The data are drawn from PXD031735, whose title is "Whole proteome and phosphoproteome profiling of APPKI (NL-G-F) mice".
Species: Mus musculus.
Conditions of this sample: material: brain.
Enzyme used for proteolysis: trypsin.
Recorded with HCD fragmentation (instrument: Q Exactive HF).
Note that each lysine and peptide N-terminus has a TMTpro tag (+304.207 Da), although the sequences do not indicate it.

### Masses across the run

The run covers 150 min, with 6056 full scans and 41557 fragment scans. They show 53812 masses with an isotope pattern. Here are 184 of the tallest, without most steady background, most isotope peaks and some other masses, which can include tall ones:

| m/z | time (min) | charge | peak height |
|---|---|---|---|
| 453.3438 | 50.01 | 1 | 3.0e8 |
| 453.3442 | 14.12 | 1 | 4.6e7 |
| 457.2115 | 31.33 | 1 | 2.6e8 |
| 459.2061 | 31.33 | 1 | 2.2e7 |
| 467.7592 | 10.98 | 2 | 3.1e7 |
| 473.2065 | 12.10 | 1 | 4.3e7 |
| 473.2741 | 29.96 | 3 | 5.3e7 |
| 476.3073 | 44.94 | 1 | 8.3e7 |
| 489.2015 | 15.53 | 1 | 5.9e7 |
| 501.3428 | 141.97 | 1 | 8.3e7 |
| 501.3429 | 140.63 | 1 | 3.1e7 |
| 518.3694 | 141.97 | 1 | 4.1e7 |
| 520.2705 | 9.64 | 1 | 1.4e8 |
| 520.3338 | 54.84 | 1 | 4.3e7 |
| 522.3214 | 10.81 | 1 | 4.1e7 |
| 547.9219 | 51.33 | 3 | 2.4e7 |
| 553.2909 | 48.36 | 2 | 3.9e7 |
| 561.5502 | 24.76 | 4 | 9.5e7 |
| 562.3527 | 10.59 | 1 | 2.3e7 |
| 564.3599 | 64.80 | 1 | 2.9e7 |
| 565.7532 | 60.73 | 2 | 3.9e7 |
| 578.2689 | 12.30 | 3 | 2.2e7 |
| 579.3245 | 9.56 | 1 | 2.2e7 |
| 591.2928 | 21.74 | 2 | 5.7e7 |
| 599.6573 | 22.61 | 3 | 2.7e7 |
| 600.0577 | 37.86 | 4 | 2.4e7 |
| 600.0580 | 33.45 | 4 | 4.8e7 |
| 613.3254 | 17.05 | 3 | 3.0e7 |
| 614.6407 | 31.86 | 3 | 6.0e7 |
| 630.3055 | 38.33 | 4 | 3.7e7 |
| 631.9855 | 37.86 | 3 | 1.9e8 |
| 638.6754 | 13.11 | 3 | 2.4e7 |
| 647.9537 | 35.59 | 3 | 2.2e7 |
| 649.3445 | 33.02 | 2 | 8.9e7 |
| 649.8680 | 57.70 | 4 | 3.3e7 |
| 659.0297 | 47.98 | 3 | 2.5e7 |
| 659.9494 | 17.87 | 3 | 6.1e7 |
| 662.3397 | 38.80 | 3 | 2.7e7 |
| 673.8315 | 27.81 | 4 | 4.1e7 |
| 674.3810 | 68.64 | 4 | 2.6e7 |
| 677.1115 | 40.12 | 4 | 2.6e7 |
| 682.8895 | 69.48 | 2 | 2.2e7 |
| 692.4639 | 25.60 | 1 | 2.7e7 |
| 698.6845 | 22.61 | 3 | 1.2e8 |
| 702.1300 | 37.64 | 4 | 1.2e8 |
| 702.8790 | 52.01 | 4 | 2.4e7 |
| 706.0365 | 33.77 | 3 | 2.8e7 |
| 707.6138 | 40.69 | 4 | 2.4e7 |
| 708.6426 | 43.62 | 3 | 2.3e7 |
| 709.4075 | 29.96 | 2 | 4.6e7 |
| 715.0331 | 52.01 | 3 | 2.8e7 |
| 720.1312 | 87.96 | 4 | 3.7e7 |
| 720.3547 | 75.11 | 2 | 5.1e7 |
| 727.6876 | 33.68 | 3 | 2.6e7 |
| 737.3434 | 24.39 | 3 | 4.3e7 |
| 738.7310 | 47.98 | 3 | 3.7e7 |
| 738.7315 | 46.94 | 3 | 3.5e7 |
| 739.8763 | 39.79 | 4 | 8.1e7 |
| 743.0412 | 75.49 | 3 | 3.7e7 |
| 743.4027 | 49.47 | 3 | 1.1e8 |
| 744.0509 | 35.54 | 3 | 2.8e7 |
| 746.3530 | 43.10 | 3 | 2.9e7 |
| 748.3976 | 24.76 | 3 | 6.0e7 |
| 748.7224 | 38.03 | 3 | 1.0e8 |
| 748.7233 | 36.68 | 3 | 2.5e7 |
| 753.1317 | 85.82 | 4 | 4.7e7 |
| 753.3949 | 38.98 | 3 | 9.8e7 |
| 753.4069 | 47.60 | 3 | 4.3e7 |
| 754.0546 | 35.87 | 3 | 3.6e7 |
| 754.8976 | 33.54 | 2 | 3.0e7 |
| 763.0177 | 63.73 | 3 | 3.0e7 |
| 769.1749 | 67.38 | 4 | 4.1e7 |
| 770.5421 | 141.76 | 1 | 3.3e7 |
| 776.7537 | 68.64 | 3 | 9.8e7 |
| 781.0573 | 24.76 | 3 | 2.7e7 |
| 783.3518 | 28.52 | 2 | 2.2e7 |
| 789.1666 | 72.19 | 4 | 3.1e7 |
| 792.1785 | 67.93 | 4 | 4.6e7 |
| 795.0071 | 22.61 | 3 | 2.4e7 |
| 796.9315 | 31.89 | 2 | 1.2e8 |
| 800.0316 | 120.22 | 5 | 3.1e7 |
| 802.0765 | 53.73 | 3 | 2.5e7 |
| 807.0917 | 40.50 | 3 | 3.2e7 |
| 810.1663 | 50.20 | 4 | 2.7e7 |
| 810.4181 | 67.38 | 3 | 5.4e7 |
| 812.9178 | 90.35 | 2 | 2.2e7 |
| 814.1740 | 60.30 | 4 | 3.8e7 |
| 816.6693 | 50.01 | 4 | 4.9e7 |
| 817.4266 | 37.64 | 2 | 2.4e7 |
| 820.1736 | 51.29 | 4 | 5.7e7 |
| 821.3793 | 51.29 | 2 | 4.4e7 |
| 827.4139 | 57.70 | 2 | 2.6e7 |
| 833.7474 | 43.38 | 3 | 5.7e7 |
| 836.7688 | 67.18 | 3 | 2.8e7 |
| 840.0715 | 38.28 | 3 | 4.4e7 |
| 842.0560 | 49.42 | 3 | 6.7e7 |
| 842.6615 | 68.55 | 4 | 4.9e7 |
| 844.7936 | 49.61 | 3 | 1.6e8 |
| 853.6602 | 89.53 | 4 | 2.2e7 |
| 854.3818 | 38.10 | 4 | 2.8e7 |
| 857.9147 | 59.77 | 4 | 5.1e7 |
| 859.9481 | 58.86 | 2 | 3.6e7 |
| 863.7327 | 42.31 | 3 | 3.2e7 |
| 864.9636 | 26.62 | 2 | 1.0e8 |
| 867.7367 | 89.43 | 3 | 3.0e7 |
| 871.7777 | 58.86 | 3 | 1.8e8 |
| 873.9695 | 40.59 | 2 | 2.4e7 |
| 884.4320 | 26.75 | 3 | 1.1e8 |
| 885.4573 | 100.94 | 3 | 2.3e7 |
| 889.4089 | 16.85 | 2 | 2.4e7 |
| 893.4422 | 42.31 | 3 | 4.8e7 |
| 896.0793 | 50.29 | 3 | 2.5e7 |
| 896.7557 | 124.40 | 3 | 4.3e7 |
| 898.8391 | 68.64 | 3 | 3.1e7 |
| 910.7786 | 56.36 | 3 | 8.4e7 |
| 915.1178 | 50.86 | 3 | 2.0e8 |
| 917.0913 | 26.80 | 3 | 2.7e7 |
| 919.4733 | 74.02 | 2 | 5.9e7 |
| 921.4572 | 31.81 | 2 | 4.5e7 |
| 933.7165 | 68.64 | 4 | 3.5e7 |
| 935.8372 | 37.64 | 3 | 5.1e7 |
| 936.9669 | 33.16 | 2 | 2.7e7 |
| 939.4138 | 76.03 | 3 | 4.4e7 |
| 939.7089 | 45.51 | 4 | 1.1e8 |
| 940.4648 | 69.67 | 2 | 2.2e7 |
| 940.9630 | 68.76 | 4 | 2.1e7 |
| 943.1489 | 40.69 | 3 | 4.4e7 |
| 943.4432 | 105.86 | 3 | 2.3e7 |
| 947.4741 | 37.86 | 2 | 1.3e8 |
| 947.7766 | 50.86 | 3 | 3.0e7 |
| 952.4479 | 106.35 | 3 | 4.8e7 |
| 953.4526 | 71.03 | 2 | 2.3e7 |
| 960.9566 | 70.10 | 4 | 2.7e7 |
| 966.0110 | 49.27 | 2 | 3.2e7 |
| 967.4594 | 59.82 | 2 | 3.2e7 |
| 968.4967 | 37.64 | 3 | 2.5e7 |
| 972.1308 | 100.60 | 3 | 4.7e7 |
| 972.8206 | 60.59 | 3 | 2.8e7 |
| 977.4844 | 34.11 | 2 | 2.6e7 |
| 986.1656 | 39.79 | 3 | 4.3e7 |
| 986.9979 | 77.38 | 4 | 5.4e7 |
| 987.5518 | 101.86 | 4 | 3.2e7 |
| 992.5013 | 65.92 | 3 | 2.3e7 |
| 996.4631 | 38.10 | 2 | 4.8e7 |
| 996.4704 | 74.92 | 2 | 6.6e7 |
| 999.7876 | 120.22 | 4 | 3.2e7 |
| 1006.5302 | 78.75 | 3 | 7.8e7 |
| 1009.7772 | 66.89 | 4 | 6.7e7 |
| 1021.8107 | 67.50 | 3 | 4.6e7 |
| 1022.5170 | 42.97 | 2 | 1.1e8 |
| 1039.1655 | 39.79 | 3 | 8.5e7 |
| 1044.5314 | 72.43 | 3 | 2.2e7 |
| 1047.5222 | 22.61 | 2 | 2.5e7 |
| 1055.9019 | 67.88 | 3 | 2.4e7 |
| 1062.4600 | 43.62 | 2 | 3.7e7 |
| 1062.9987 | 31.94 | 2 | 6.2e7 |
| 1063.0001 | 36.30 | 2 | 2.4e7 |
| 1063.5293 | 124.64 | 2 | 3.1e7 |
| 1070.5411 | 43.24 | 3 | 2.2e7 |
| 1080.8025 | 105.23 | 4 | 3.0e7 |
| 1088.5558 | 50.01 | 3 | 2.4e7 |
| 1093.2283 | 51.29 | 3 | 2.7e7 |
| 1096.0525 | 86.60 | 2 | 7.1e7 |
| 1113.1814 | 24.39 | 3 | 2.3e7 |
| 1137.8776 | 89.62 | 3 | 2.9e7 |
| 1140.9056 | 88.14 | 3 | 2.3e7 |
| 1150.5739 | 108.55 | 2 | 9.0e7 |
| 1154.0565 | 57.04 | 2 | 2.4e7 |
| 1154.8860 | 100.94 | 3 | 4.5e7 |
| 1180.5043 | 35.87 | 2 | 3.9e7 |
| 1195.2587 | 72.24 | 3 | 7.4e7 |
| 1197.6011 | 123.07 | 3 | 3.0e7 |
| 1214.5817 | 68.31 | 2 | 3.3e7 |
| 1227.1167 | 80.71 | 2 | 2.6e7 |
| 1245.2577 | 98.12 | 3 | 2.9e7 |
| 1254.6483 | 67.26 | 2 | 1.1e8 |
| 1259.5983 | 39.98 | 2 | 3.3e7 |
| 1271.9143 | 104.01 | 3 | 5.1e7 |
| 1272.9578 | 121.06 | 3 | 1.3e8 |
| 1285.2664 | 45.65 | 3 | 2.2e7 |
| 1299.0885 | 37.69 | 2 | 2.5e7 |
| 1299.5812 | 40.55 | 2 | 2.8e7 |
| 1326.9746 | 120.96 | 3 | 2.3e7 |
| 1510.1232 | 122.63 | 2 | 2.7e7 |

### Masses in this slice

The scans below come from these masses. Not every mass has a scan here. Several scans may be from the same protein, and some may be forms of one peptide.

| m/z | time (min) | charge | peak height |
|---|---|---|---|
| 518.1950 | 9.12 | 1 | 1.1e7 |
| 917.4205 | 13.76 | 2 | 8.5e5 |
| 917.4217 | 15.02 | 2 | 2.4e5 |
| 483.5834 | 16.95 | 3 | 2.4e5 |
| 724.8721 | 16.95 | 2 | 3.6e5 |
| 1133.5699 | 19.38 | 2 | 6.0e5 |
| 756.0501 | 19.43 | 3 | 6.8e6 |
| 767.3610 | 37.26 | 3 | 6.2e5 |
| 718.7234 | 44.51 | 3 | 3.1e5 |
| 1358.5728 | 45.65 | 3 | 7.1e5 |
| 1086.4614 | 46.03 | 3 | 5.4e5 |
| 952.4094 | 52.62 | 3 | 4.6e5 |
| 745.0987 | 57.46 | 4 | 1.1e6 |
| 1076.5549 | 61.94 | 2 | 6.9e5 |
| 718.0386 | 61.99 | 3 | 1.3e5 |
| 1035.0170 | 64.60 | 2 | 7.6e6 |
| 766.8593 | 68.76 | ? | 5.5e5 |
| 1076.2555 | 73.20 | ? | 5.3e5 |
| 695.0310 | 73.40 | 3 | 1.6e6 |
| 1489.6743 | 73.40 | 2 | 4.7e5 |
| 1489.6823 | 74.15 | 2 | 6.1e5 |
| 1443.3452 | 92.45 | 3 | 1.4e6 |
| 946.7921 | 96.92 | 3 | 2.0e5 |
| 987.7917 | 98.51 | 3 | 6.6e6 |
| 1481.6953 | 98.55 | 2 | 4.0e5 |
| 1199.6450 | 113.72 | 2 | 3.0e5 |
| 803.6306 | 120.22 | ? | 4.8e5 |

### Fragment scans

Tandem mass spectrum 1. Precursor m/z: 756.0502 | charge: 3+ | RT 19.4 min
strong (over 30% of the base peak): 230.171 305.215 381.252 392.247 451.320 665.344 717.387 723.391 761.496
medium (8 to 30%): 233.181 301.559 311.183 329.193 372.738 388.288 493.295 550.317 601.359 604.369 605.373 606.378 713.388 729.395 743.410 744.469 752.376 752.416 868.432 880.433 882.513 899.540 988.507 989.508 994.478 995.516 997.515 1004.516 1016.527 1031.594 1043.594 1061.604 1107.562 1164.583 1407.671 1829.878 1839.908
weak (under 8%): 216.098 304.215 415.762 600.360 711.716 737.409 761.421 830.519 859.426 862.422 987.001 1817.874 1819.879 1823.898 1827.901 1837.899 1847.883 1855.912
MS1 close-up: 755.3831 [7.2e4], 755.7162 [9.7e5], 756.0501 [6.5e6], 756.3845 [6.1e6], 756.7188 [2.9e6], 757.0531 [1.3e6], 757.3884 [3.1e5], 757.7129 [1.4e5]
Peak identities: {"451.32": "y1", "304.22": "y2^2+", "761.50": "y4", "381.25": "y4^2+", "392.25": "b1", "493.30": "b2", "550.32": "b3", "665.34": "b4", "752.38": "b5", "880.43": "b6", "994.48": "b7", "1107.56": "b8", "1164.58": "b9", "744.47": "y4-NH3", "372.74": "y4-NH3^2+", "830.52": "y5-H3PO4", "415.76": "y5-H3PO4^2+", "997.52": "y6-H2O", "1061.60": "y8-H3PO4", "752.42": "y12-H3PO4^2+", "862.42": "b6-H2O", "1407.67": "b12-H3PO4", "859.43": "b15-H3PO4^2+", "723.39": "parent-H3PO4^3+", "216.10": "internal SQ", "311.18": "internal PGR", "305.22": "cleaved tag"}
Leading candidate: STGDSQNLGSSS(ph)PGRK [confident, 98%]

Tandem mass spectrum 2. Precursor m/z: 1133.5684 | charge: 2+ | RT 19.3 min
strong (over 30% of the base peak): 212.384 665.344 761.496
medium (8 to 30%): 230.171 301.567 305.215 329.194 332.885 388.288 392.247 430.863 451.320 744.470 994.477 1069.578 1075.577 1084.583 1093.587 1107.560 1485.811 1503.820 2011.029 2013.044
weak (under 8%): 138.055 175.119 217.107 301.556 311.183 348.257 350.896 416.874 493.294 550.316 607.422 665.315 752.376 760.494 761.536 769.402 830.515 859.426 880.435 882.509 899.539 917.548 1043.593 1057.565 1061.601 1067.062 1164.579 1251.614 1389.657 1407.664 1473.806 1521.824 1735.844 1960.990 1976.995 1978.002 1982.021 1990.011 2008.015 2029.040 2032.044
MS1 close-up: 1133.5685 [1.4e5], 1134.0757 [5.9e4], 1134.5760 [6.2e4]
Same neutral mass as scan 1, at another charge and at about the same time. Shared peaks include that scan's b4, b5, b6, b7, b8, b9, y1 and y4.
Peak identities: {"451.32": "y1", "607.42": "y2", "761.50": "y4", "392.25": "b1", "493.29": "b2", "550.32": "b3", "665.34": "b4", "752.38": "b5", "880.44": "b6", "994.48": "b7", "1107.56": "b8", "1164.58": "b9", "1251.61": "b10", "744.47": "y4-NH3", "830.52": "y5-H3PO4", "917.55": "y6-H3PO4", "1061.60": "y8-H3PO4", "1503.82": "y12-H3PO4", "1407.66": "b12-H3PO4", "859.43": "b15-H3PO4^2+", "1084.58": "parent-H3PO4^2+", "311.18": "internal PGR", "305.22": "cleaved tag"}
Leading candidate: STGDSQNLGSSS(ph)PGRK [confident, 98%]

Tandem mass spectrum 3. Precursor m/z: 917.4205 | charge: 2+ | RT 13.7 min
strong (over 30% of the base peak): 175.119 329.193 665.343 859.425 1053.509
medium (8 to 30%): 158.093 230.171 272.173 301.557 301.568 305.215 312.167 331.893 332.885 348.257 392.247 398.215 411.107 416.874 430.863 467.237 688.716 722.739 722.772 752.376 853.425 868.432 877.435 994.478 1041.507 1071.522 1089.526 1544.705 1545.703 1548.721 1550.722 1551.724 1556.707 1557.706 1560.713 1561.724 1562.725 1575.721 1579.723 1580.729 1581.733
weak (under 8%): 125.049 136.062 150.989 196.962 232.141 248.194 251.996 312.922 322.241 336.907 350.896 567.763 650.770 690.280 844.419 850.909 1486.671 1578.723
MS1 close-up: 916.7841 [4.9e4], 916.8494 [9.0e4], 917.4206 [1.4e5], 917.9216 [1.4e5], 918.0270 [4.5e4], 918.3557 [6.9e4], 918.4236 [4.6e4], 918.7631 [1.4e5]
Against scan 2, the neutral mass is about 432.30 Da lighter. The peaks in common include that scan's b1, b4, b5 and b7. Shifted by that mass: scan 2's y4 to 329.19 (y3 here).
Peak identities: {"175.12": "y1", "232.14": "y2", "329.19": "y3", "392.25": "b1", "665.34": "b4", "752.38": "b5", "994.48": "b7", "158.09": "y1-NH3", "312.17": "y3-NH3", "398.22": "y4-H3PO4", "1071.52": "y11-H3PO4", "868.43": "parent-H3PO4^2+", "305.22": "cleaved tag"}
Leading candidate: STGDSQNLGSSS(ph)PGR [probable, 95%]

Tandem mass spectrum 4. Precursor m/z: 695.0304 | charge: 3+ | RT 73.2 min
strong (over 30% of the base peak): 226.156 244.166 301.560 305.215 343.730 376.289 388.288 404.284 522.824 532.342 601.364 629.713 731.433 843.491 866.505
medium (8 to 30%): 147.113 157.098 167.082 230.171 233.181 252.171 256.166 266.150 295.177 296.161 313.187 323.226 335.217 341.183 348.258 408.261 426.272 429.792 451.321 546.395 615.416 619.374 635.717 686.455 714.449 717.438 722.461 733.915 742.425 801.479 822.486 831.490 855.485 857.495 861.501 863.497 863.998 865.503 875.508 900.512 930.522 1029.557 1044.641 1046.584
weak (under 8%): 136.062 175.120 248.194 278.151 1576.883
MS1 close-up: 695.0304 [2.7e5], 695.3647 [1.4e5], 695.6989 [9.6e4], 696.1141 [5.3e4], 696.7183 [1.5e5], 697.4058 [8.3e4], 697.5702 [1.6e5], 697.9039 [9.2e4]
Peak identities: -
Leading candidate: not identified

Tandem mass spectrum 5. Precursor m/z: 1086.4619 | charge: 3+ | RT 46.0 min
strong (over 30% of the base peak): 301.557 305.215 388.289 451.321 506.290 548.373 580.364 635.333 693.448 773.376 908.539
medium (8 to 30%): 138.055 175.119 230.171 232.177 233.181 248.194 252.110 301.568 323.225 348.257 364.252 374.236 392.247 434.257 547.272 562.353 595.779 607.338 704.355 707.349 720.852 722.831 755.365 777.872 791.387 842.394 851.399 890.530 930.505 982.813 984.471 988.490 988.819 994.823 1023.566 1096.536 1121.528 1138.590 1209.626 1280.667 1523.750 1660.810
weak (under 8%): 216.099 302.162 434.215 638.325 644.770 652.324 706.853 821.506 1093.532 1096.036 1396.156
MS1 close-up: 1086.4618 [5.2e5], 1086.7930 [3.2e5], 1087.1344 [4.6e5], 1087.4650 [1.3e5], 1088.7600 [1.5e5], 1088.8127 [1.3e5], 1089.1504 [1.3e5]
Peak identities: -
Leading candidate: not identified

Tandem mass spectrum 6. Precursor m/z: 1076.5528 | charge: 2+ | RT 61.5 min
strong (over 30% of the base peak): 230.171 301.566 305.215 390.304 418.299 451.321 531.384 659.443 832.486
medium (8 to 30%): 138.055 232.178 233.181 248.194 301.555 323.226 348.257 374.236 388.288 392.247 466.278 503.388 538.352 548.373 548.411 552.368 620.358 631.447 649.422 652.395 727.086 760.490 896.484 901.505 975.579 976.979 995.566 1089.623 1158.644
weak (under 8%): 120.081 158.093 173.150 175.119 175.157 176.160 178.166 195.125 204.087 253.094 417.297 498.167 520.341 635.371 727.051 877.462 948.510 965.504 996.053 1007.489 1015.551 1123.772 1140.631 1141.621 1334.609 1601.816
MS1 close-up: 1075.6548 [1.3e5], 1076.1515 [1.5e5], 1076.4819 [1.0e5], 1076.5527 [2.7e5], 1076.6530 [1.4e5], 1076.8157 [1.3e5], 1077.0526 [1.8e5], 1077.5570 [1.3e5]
Peak identities: {"451.32": "y1", "538.35": "y2", "652.40": "y3", "896.48": "y5", "418.30": "b1", "531.38": "b2", "659.44": "b3", "760.49": "b4", "975.58": "b6", "1089.62": "b7", "520.34": "y2-H2O", "635.37": "y3-NH3", "832.49": "y5-CH4SO", "965.50": "y6-H3PO4", "1158.64": "b8-H3PO4", "390.30": "a1", "503.39": "a2", "631.45": "a3", "305.22": "cleaved tag"}
Leading candidate: LLQTTNNS(ph)PM(ox)NSK [confident, 99%]

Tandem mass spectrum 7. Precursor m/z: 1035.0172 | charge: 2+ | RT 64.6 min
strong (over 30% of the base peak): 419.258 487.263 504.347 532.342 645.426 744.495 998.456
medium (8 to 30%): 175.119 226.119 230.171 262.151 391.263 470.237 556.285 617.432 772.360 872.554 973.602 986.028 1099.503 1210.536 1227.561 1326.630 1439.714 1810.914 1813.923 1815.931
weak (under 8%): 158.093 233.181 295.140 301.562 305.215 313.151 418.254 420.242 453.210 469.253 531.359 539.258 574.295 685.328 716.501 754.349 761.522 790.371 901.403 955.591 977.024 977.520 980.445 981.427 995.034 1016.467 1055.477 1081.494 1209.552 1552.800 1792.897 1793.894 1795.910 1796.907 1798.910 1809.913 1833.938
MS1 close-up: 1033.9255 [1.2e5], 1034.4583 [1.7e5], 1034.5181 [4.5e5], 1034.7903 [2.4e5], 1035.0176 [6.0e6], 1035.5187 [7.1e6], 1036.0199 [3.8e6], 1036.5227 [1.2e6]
Peak identities: {"175.12": "y1", "262.15": "y2", "487.26": "y4", "419.26": "b1", "532.34": "b2", "645.43": "b3", "744.50": "b4", "872.55": "b5", "973.60": "b6", "158.09": "y1-NH3", "469.25": "y4-H2O", "470.24": "y4-NH3", "556.29": "y5-H3PO4", "685.33": "y6-H3PO4", "772.36": "y7-H3PO4", "901.40": "y8-H3PO4", "998.46": "y9-H3PO4", "1099.50": "y10-H3PO4", "1227.56": "y11-H3PO4", "1326.63": "y12-H3PO4", "1439.71": "y13-H3PO4", "1552.80": "y14-H3PO4", "955.59": "b6-H2O", "391.26": "a1", "504.35": "a2", "617.43": "a3", "716.50": "a4", "986.03": "parent-H3PO4^2+", "226.12": "internal PQ", "295.14": "internal PQS-H2O", "313.15": "internal PQS", "305.22": "cleaved tag"}
Leading candidate: NILVQTPESES(ph)PQSR [probable, 90%]; NILVQTPES(ph)ESPQSR [unlikely, 10%]
The peaks do not settle the modification site.

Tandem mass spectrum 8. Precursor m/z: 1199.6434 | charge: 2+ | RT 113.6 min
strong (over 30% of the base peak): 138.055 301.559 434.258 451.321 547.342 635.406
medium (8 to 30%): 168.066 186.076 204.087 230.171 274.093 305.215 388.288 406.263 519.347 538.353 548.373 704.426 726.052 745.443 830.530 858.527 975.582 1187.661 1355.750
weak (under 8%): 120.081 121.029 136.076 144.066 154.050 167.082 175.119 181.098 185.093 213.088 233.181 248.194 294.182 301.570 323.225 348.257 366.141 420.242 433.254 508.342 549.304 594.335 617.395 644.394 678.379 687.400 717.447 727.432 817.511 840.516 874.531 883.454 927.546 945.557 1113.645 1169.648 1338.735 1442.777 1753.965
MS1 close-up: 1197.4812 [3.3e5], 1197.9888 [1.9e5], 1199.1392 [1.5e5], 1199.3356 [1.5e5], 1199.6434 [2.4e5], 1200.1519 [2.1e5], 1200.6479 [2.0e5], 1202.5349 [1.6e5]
Peak identities: {"451.32": "y1", "538.35": "y2", "635.41": "y3", "434.26": "b1", "547.34": "b2", "644.39": "b3", "745.44": "b4", "858.53": "b5", "945.56": "b6", "1113.65": "b8", "617.40": "y3-H2O", "704.43": "y4-H3PO4", "817.51": "y5-H3PO4", "874.53": "y6-H3PO4", "975.58": "y7-H3PO4", "1187.66": "y9-H3PO4", "594.34": "y9-H3PO4^2+", "1355.75": "y11-H3PO4", "678.38": "y11-H3PO4^2+", "1442.78": "y12-H3PO4", "1753.97": "y15-H3PO4", "727.43": "b4-H2O", "840.52": "b5-H2O", "927.55": "b6-H2O", "406.26": "a1", "519.35": "a2", "717.45": "a4", "830.53": "a5", "167.08": "internal SP-H2O", "185.09": "internal SP", "213.09": "internal PD", "305.22": "cleaved tag"}
Leading candidate: ELPTLSPAPDTGLS(ph)PSK [confident, 99%]

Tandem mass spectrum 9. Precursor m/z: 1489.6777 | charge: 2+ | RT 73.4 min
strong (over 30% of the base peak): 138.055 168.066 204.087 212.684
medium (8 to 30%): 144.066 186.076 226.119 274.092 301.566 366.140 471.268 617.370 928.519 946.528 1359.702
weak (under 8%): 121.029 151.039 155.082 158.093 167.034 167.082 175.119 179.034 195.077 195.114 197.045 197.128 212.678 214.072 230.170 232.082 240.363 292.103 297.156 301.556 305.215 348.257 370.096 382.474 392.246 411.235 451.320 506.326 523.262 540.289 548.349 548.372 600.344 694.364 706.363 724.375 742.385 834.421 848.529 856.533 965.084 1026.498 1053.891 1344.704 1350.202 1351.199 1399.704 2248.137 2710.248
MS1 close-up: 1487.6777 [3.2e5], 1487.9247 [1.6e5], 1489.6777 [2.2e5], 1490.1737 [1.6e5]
Peak identities: {"175.12": "y1", "471.27": "y5", "392.25": "b1", "548.35": "b2", "1026.50": "b6", "158.09": "y1-NH3", "540.29": "y6-H3PO4", "724.38": "y8-H3PO4", "617.37": "b3-H3PO4", "928.52": "b6-H3PO4", "305.22": "cleaved tag"}
Leading candidate: SRS(ph)PVDSPVPASM(ox)FAPEPSS(ph)PGAAR as its M+1 isotope [likely, 75%]; SRS(ph)PVDSPVPAS(ph)M(ox)FAPEPSSPGAAR as its M+1 isotope [unlikely, 5%]; other [unlikely, 20%]
The peaks do not settle the modification site.

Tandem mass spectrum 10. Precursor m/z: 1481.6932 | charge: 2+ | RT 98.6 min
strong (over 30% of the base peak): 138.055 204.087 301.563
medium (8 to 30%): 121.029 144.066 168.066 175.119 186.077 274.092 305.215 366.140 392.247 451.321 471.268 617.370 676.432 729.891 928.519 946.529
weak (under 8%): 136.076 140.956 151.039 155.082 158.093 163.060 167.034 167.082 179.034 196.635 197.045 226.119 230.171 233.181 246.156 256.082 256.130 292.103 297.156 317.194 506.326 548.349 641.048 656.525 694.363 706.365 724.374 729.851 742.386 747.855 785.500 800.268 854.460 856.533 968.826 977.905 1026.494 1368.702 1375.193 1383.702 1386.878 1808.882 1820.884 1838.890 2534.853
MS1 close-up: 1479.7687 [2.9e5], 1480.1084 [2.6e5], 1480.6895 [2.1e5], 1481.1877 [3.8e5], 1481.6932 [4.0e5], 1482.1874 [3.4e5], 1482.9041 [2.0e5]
Peak identities: {"175.12": "y1", "246.16": "y2", "317.19": "y3", "471.27": "y5", "392.25": "b1", "548.35": "b2", "1026.49": "b6", "158.09": "y1-NH3", "724.37": "y8-H3PO4", "617.37": "b3-H3PO4", "928.52": "b6-H3PO4", "305.22": "cleaved tag"}
Leading candidate: SRS(ph)PVDSPVPASMFAPEPSS(ph)PGAAR as its M+1 isotope [possible, 45%]; SRS(ph)PVDSPVPAS(ph)MFAPEPSSPGAAR as its M+1 isotope [unlikely, 20%]; SRS(ph)PVDS(ph)PVPASMFAPEPSSPGAAR as its M+1 isotope [unlikely, 15%]; SRS(ph)PVDSPVPASMFAPEPS(ph)SPGAAR as its M+1 isotope [unlikely, 5%]; other [unlikely, 15%]
The peaks do not settle the modification site.

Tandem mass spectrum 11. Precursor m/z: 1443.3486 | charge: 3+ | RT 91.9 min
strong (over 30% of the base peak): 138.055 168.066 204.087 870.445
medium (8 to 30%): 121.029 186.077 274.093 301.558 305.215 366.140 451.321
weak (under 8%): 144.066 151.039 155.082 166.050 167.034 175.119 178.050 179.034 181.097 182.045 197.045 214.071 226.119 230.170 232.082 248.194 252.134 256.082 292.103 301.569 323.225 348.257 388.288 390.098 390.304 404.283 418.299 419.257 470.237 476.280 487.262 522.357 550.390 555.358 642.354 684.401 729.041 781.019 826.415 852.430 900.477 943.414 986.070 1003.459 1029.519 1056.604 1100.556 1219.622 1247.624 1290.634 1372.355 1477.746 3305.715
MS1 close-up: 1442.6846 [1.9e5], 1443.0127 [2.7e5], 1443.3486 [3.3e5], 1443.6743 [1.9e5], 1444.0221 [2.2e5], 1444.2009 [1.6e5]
Peak identities: {"451.32": "y1", "550.39": "y2", "418.30": "b1", "555.36": "b2", "684.40": "b3", "900.48": "b5", "1029.52": "b6", "1100.56": "b7", "1247.62": "b8", "390.30": "a1", "1219.62": "a8", "305.22": "cleaved tag"}
Leading candidate: LHESEEAFIPDDSSQYRT(ph)PS(ph)PGEQQQVQEVK as its M+1 isotope [unlikely, 35%]; LHESEEAFIPDDS(ph)SQYRTPS(ph)PGEQQQVQEVK as its M+1 isotope [unlikely, 10%]; LHESEEAFIPDDSS(ph)QYRTPS(ph)PGEQQQVQEVK as its M+1 isotope [unlikely, 10%]; LHESEEAFIPDDS(ph)SQYRT(ph)PSPGEQQQVQEVK as its M+1 isotope [unlikely, 10%]; other [unlikely, 35%]
The peaks do not settle the modification site.

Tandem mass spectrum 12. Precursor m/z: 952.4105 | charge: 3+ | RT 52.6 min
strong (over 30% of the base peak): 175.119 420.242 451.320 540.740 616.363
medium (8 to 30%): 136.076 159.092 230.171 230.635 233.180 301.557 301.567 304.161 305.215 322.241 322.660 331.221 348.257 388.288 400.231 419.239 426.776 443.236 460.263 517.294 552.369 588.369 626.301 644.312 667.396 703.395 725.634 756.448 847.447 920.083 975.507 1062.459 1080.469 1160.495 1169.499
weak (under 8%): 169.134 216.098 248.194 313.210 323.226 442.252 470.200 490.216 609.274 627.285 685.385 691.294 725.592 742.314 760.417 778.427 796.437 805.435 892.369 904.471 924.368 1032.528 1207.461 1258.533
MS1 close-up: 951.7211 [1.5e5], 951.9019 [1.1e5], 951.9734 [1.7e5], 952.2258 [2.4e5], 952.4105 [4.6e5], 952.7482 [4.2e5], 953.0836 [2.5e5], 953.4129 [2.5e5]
Peak identities: {"175.12": "y1", "331.22": "y2", "460.26": "y3", "230.64": "y3^2+", "420.24": "b1", "517.29": "b2", "616.36": "b3", "703.40": "b4", "760.42": "b5", "847.45": "b6", "904.47": "b7", "975.51": "b8", "1032.53": "b9", "313.21": "y2-H2O", "442.25": "y3-H2O", "443.24": "y3-NH3", "644.31": "y5-H3PO4", "322.66": "y5-H3PO4^2+", "490.22": "y8-H3PO4^2+", "1080.47": "y9-H3PO4", "540.74": "y9-H3PO4^2+", "691.29": "y11-H3PO4^2+", "1169.50": "y22-H3PO4^2+", "685.39": "b4-H2O", "588.37": "a3", "216.10": "internal NT", "136.08": "imm. Y", "159.09": "imm. W", "305.22": "cleaved tag"}
Leading candidate: DPVSGSGAGNTEWDTGYDS(ph)DERR [confident, 99%]

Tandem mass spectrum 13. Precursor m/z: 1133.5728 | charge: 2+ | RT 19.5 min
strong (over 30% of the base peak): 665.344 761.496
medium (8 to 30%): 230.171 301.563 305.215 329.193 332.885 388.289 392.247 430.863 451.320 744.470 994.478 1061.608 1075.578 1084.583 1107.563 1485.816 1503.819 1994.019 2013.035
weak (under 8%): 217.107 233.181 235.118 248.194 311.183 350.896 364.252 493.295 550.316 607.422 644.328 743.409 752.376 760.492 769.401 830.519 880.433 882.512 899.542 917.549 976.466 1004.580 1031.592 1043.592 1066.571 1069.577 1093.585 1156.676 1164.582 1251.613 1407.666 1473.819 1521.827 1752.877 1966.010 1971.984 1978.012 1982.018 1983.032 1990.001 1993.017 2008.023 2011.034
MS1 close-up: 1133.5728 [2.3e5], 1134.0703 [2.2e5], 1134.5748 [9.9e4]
The same neutral mass as scan 1, at another charge and at about the same time. The peaks in common include that scan's b4, b5, b6, b7, b8, b9, y1 and y4.
Peak identities: {"451.32": "y1", "607.42": "y2", "761.50": "y4", "392.25": "b1", "493.30": "b2", "550.32": "b3", "665.34": "b4", "752.38": "b5", "880.43": "b6", "994.48": "b7", "1107.56": "b8", "1164.58": "b9", "1251.61": "b10", "744.47": "y4-NH3", "830.52": "y5-H3PO4", "917.55": "y6-H3PO4", "1004.58": "y7-H3PO4", "1061.61": "y8-H3PO4", "1503.82": "y12-H3PO4", "976.47": "b7-H2O", "1407.67": "b12-H3PO4", "364.25": "a1", "1084.58": "parent-H3PO4^2+", "311.18": "internal PGR", "305.22": "cleaved tag"}
Leading candidate: STGDSQNLGSSS(ph)PGRK [confident, 98%]

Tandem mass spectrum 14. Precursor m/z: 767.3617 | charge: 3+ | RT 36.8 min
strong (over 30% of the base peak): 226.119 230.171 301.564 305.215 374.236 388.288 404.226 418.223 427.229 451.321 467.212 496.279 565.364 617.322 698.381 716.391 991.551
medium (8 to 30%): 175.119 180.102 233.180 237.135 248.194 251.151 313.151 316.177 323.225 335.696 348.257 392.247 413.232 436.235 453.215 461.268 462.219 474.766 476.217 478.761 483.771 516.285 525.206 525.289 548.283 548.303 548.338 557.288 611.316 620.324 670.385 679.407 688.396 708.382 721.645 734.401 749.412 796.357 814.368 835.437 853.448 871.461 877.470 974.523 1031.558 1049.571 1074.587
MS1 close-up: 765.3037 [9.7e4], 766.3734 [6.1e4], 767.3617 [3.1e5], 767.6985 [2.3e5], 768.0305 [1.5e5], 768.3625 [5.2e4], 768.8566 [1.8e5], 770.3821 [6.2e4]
Peak identities: {"451.32": "y1", "565.36": "y2", "679.41": "y3", "991.55": "y6", "496.28": "y6^2+", "392.25": "b1", "525.21": "b6^2+", "548.34": "y2-NH3", "749.41": "y4-NH3", "877.47": "y5-NH3", "974.52": "y6-NH3", "1074.59": "y7-CH4SO", "461.27": "b2-H3PO4", "548.30": "b3-H3PO4", "814.37": "b5-H3PO4", "476.22": "b6-H3PO4^2+", "313.15": "internal PQS", "305.22": "cleaved tag"}
Leading candidate: SS(ph)SS(ph)VHLM(ox)PQSNNK [possible, 40%]; SSS(ph)S(ph)VHLM(ox)PQSNNK [unlikely, 35%]; S(ph)SSS(ph)VHLM(ox)PQSNNK [unlikely, 20%]
The peaks do not settle the modification site.

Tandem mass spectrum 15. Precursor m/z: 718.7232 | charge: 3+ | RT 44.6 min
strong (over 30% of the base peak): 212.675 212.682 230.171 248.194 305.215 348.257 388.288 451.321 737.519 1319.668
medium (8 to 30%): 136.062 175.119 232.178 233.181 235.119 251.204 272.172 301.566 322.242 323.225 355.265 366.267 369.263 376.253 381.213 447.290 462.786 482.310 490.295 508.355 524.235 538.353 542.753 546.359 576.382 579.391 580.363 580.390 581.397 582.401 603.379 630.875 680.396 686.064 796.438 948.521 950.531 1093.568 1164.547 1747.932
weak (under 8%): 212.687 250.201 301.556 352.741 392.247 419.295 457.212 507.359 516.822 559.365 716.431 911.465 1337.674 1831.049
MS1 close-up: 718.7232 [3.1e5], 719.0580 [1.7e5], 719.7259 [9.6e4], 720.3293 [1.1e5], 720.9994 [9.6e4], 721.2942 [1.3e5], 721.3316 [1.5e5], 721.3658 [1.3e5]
Peak identities: {"451.32": "y1", "580.36": "y2", "796.44": "y4", "911.47": "y5", "737.52": "b1", "369.26": "b1^2+", "482.31": "b3^2+", "1093.57": "y7-H3PO4", "1319.67": "y9-H3PO4", "516.82": "b4-H3PO4^2+", "630.88": "b6-H3PO4^2+", "686.06": "parent-H3PO4^3+", "305.22": "cleaved tag"}
Leading candidate: KPES(ph)IDSEEK [confident, 99%]

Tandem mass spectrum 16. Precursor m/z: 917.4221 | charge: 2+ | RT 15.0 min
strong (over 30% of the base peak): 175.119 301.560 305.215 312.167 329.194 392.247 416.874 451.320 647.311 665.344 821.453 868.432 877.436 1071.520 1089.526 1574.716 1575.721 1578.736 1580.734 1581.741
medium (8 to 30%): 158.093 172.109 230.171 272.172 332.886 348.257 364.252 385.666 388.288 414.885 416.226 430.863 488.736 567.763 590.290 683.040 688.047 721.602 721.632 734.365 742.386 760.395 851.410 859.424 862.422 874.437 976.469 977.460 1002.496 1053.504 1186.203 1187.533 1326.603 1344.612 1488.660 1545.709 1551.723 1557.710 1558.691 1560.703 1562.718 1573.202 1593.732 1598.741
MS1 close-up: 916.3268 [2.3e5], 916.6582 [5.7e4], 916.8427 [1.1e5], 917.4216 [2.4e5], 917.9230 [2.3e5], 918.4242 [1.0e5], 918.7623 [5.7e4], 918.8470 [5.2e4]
The same precursor as scan 3. A modification may sit on another residue here, which would move the fragments between the two sites. The peaks in common include scan 3's b1, b4, y1 and y3.
Peak identities: {"175.12": "y1", "329.19": "y3", "416.23": "y4", "590.29": "y6", "647.31": "y7", "760.40": "y8", "874.44": "y9", "1002.50": "y10", "392.25": "b1", "665.34": "b4", "1187.53": "b8", "158.09": "y1-NH3", "312.17": "y3-NH3", "742.39": "y8-H2O", "1071.52": "y11-H3PO4", "1344.61": "y14-H3PO4", "734.37": "b5-H3PO4", "862.42": "b6-H3PO4", "976.47": "b7-H3PO4", "364.25": "a1", "868.43": "parent-H3PO4^2+", "305.22": "cleaved tag"}
Leading candidate: STGDS(ph)QNLGSSSPGR [confident, 99%]

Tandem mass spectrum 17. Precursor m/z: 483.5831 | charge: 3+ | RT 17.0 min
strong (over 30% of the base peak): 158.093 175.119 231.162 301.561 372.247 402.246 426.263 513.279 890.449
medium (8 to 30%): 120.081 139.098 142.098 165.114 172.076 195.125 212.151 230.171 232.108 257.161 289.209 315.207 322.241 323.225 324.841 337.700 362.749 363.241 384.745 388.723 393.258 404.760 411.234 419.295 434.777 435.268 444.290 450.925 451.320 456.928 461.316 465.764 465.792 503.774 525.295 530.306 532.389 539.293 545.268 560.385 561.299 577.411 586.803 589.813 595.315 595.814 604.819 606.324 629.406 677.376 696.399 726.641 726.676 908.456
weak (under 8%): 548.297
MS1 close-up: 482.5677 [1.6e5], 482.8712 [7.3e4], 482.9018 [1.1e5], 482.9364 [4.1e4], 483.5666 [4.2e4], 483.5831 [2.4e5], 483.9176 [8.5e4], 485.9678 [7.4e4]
Peak identities: {"175.12": "y1", "402.25": "y4", "530.31": "y5", "677.38": "y6", "461.32": "b1", "231.16": "b1^2+", "158.09": "y1-NH3", "257.16": "y2-NH3", "513.28": "y5-NH3", "890.45": "y9-H3PO4", "337.70": "b4-H3PO4^2+", "411.23": "b5-H3PO4^2+", "503.77": "b7-H3PO4^2+", "539.29": "b8-H3PO4^2+", "450.93": "parent-H3PO4^3+", "120.08": "imm. F"}
Leading candidate: RSGS(ph)FQGAVR [probable, 85%]; RS(ph)GSFQGAVR [unlikely, 15%]
The peaks do not settle the modification site.

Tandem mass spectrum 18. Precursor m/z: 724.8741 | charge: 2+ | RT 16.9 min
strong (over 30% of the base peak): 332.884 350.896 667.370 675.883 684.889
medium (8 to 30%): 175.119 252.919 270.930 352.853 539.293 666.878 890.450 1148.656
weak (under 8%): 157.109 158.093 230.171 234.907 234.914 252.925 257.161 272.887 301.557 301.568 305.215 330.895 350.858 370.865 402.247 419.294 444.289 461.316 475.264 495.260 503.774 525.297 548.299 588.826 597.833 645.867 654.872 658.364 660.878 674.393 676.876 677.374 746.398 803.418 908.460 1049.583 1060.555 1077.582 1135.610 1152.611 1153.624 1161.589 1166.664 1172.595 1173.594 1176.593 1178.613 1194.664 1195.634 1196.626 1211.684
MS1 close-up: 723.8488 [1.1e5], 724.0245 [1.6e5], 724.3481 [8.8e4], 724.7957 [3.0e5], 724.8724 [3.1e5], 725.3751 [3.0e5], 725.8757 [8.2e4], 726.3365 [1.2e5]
The same neutral mass as scan 17, at another charge and at about the same time. The peaks in common include scan 17's b1, y1, y4 and y6.
Peak identities: {"175.12": "y1", "402.25": "y4", "677.37": "y6", "461.32": "b1", "157.11": "y1-H2O", "158.09": "y1-NH3", "257.16": "y2-NH3", "746.40": "y7-H3PO4", "803.42": "y8-H3PO4", "890.45": "y9-H3PO4", "674.39": "b4-H3PO4", "475.26": "b6-H3PO4^2+", "503.77": "b7-H3PO4^2+", "1077.58": "b8-H3PO4", "539.29": "b8-H3PO4^2+", "588.83": "b9-H3PO4^2+", "675.88": "parent-H3PO4^2+", "305.22": "cleaved tag"}
Leading candidate: RSGS(ph)FQGAVR [probable, 95%]

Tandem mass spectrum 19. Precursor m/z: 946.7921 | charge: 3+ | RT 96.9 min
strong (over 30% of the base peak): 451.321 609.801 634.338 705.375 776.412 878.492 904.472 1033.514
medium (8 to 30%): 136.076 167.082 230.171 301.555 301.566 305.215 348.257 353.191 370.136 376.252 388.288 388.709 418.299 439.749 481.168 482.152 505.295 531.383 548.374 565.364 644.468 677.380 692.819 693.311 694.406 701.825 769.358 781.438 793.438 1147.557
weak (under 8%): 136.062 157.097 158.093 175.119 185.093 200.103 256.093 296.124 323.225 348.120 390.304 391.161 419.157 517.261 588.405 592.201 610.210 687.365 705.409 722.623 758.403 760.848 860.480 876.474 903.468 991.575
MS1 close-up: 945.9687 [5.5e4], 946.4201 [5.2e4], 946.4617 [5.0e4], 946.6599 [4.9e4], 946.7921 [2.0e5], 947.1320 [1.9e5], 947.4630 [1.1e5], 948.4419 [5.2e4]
Peak identities: {"451.32": "y1", "565.36": "y2", "694.41": "y3", "781.44": "y4", "878.49": "y5", "439.75": "y5^2+", "991.58": "y6", "376.25": "b1", "505.30": "b2", "634.34": "b3", "705.38": "b4", "776.41": "b5", "904.47": "b6", "1033.51": "b7", "1147.56": "b8", "677.38": "y3-NH3", "860.48": "y5-H2O", "687.37": "b4-H2O", "758.40": "b5-H2O", "348.26": "a1", "876.47": "a6", "157.10": "internal PS-CO", "167.08": "internal PS-H2O", "185.09": "internal PS", "200.10": "internal AQ", "136.08": "imm. Y", "305.22": "cleaved tag"}
Leading candidate: AEEAAQENAS(ph)DYLAIPSENK [probable, 95%]

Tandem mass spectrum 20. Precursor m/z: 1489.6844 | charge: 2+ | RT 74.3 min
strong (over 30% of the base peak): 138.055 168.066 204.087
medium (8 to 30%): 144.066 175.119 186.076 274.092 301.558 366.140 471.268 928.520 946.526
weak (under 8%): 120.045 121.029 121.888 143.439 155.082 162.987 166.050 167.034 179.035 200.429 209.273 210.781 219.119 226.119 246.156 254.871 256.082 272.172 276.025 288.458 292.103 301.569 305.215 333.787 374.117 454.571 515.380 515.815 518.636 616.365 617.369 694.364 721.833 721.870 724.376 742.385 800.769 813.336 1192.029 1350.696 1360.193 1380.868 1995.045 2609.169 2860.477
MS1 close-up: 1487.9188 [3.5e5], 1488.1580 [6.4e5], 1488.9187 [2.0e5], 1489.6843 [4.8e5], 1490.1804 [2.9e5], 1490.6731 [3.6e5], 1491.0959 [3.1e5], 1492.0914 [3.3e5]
Peak identities: {"175.12": "y1", "246.16": "y2", "471.27": "y5", "724.38": "y8-H3PO4", "617.37": "b3-H3PO4", "928.52": "b6-H3PO4", "305.22": "cleaved tag"}
Leading candidate: SRS(ph)PVDSPVPASM(ox)FAPEPSS(ph)PGAAR as its M+1 isotope [unlikely, 25%]; SRSPVDS(ph)PVPASM(ox)FAPEPSS(ph)PGAAR as its M+1 isotope [unlikely, 20%]; SRS(ph)PVDS(ph)PVPASM(ox)FAPEPSSPGAAR as its M+1 isotope [unlikely, 10%]; SRS(ph)PVDSPVPAS(ph)M(ox)FAPEPSSPGAAR as its M+1 isotope [unlikely, 10%]; other [unlikely, 35%]
The peaks do not settle the modification site.

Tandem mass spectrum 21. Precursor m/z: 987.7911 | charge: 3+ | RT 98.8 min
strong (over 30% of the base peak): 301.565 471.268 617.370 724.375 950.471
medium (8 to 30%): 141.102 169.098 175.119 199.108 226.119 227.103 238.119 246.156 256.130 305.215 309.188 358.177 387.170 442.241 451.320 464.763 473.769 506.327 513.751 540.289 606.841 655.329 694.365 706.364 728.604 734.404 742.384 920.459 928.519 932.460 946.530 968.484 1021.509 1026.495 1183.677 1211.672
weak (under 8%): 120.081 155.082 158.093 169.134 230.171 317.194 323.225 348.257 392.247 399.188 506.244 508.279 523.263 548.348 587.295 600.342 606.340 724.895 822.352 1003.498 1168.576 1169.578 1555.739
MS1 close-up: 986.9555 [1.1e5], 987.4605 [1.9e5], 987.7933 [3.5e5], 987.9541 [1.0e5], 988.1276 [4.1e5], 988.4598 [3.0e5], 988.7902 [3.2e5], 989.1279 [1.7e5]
Peak identities: {"175.12": "y1", "246.16": "y2", "317.19": "y3", "471.27": "y5", "822.35": "y8", "392.25": "b1", "548.35": "b2", "358.18": "b3^2+", "1026.50": "b6", "513.75": "b6^2+", "655.33": "b9^2+", "158.09": "y1-NH3", "540.29": "y6-H3PO4", "724.38": "y8-H3PO4", "950.47": "y10-H3PO4", "1021.51": "y11-H3PO4", "1168.58": "y12-H3PO4", "617.37": "b3-H3PO4", "309.19": "b3-H3PO4^2+", "928.52": "b6-H3PO4", "464.76": "b6-H3PO4^2+", "508.28": "b7-H3PO4^2+", "1211.67": "b9-H3PO4", "606.34": "b9-H3PO4^2+", "141.10": "internal PA-CO", "155.08": "internal PG", "169.10": "internal PA", "199.11": "internal PE-CO", "226.12": "internal PGA", "227.10": "internal PE", "238.12": "internal PAS-H2O", "256.13": "internal PAS", "387.17": "internal PASM", "399.19": "internal PVDS", "120.08": "imm. F", "305.22": "cleaved tag", "606.84": "b9-H3PO4^2+ isotope", "1169.58": "y12-H3PO4 isotope"}
Leading candidate: SRS(ph)PVDSPVPASMFAPEPSS(ph)PGAAR [probable, 95%]

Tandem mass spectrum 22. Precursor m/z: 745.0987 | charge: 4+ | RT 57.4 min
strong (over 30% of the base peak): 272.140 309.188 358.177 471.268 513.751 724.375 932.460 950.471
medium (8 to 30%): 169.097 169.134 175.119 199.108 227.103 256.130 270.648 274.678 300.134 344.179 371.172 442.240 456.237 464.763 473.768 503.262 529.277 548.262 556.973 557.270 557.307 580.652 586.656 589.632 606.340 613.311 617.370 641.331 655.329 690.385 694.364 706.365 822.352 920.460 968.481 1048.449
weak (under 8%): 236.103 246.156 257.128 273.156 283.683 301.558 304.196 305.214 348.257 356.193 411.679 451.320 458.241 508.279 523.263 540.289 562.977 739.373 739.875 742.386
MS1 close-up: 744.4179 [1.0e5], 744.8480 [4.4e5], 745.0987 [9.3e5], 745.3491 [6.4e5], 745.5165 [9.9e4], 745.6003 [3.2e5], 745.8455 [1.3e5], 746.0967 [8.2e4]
Against scan 21, the neutral mass is about 16.01 Da heavier. Recurring here: scan 21's b3^2+, b6^2+, b9^2+, y1, y2, y5 and y8.
Peak identities: {"175.12": "y1", "246.16": "y2", "471.27": "y5", "822.35": "y8", "411.68": "y8^2+", "1048.45": "y10", "274.68": "b2^2+", "358.18": "b3^2+", "456.24": "b5^2+", "513.75": "b6^2+", "557.27": "b7^2+", "655.33": "b9^2+", "739.37": "b11^2+", "540.29": "y6-H3PO4", "270.65": "y6-H3PO4^2+", "724.38": "y8-H3PO4", "950.47": "y10-H3PO4", "617.37": "b3-H3PO4", "309.19": "b3-H3PO4^2+", "464.76": "b6-H3PO4^2+", "508.28": "b7-H3PO4^2+", "548.26": "b7-H2O^2+", "606.34": "b9-H3PO4^2+", "690.39": "b11-H3PO4^2+", "169.10": "internal PA", "199.11": "internal PE-CO", "227.10": "internal PE", "256.13": "internal PAS", "305.21": "cleaved tag", "739.88": "b11^2+ isotope"}
Leading candidate: SRS(ph)PVDSPVPASM(ox)FAPEPSS(ph)PGAAR [probable, 85%]; other [unlikely, 15%]

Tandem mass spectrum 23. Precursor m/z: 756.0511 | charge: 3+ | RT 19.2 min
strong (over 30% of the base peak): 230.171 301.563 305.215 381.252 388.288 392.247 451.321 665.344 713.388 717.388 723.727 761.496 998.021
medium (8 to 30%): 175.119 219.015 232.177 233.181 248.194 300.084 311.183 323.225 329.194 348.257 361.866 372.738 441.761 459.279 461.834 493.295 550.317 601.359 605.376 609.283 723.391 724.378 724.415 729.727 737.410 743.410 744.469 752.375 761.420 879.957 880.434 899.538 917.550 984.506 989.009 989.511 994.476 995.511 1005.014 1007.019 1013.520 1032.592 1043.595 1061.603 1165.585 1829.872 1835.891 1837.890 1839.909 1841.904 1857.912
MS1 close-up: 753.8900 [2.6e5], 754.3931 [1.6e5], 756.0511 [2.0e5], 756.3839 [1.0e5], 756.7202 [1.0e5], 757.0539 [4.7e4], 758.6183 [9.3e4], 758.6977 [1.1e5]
The same neutral mass as scan 13, at another charge and at about the same time. Recurring here: that scan's b2, b3, b4, b5, b6, b7, y1 and y4.
Peak identities: {"451.32": "y1", "761.50": "y4", "381.25": "y4^2+", "392.25": "b1", "493.30": "b2", "550.32": "b3", "665.34": "b4", "752.38": "b5", "880.43": "b6", "994.48": "b7", "744.47": "y4-NH3", "372.74": "y4-NH3^2+", "917.55": "y6-H3PO4", "459.28": "y6-H3PO4^2+", "1061.60": "y8-H3PO4", "724.38": "a5", "723.39": "parent-H3PO4^3+", "311.18": "internal PGR", "305.22": "cleaved tag", "723.73": "parent-H3PO4^3+ isotope"}
Leading candidate: STGDSQNLGSSS(ph)PGRK [probable, 90%]; STGDSQNLGSS(ph)SPGRK [unlikely, 5%]
The peaks do not settle the modification site.

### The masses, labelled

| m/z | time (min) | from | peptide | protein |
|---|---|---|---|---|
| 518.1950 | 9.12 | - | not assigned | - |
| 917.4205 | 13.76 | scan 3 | STGDSQNLGSSS(ph)PGR | Gas7 |
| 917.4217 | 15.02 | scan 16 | STGDS(ph)QNLGSSSPGR | Gas7 |
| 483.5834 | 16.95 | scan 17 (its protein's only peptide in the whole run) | RSGS(ph)FQGAVR (site uncertain) | Atp2b3 (rests on one peptide) |
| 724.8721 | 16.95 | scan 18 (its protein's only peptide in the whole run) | RSGS(ph)FQGAVR | Atp2b3 (rests on one peptide) |
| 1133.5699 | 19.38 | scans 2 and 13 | STGDSQNLGSSS(ph)PGRK | Gas7 |
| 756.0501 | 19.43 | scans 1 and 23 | STGDSQNLGSSS(ph)PGRK | Gas7 |
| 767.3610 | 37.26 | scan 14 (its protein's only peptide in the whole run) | SS(ph)SS(ph)VHLM(ox)PQSNNK (site uncertain) | Camk2g (rests on one peptide) |
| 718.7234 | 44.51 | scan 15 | KPES(ph)IDSEEK | Herc2 |
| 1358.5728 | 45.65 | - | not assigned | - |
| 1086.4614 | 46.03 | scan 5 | not assigned | - |
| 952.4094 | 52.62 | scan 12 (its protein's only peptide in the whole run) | DPVSGSGAGNTEWDTGYDS(ph)DERR | Frs2 (rests on one peptide) |
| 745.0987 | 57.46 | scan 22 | SRS(ph)PVDSPVPASM(ox)FAPEPSS(ph)PGAAR | Gtpbp1 |
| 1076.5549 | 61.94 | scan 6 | LLQTTNNS(ph)PM(ox)NSK | Gtpbp1 |
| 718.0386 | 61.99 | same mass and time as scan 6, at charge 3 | LLQTTNNS(ph)PM(ox)NSK | Gtpbp1 |
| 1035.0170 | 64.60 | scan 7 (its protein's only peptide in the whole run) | NILVQTPESES(ph)PQSR (site uncertain) | Trim9 (rests on one peptide) |
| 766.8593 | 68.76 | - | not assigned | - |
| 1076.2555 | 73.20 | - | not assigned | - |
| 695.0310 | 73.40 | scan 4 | not assigned | - |
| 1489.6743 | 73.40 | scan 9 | SRS(ph)PVDSPVPASM(ox)FAPEPSS(ph)PGAAR as its M+1 isotope (uncertain) | Gtpbp1, if the peptide is right |
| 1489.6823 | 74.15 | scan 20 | SRS(ph)PVDSPVPASM(ox)FAPEPSS(ph)PGAAR as its M+1 isotope (only a guess) | Gtpbp1, if the peptide is right |
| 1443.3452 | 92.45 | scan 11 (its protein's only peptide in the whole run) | LHESEEAFIPDDSSQYRT(ph)PS(ph)PGEQQQVQEVK as its M+1 isotope (only a guess) | Small membrane A-kinase anchor protein (Q9CPS8), if the peptide is right (rests on one peptide) |
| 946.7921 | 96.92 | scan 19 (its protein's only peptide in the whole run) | AEEAAQENAS(ph)DYLAIPSENK | Scn3b (rests on one peptide) |
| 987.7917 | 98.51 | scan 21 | SRS(ph)PVDSPVPASMFAPEPSS(ph)PGAAR | Gtpbp1 |
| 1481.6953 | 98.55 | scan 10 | SRS(ph)PVDSPVPASMFAPEPSS(ph)PGAAR as its M+1 isotope (site uncertain) | Gtpbp1 |
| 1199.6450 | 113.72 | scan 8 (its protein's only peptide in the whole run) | ELPTLSPAPDTGLS(ph)PSK | Pi4kb (rests on one peptide) |
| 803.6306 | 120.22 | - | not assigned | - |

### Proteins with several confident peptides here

- Scans 1, 2, 3, 13, 16 and 23: 2 peptides of Growth arrest-specific protein 7 (Gas7, Q60780). These scans cover residues 97-112 of its 421 residues.
- Scans 6, 10, 21 and 22: 2 peptides of GTP-binding protein 1 (Gtpbp1, O08582). These scans cover residues 6-30 and 573-585 of its 668 residues. Scans 9 and 20 may belong here too.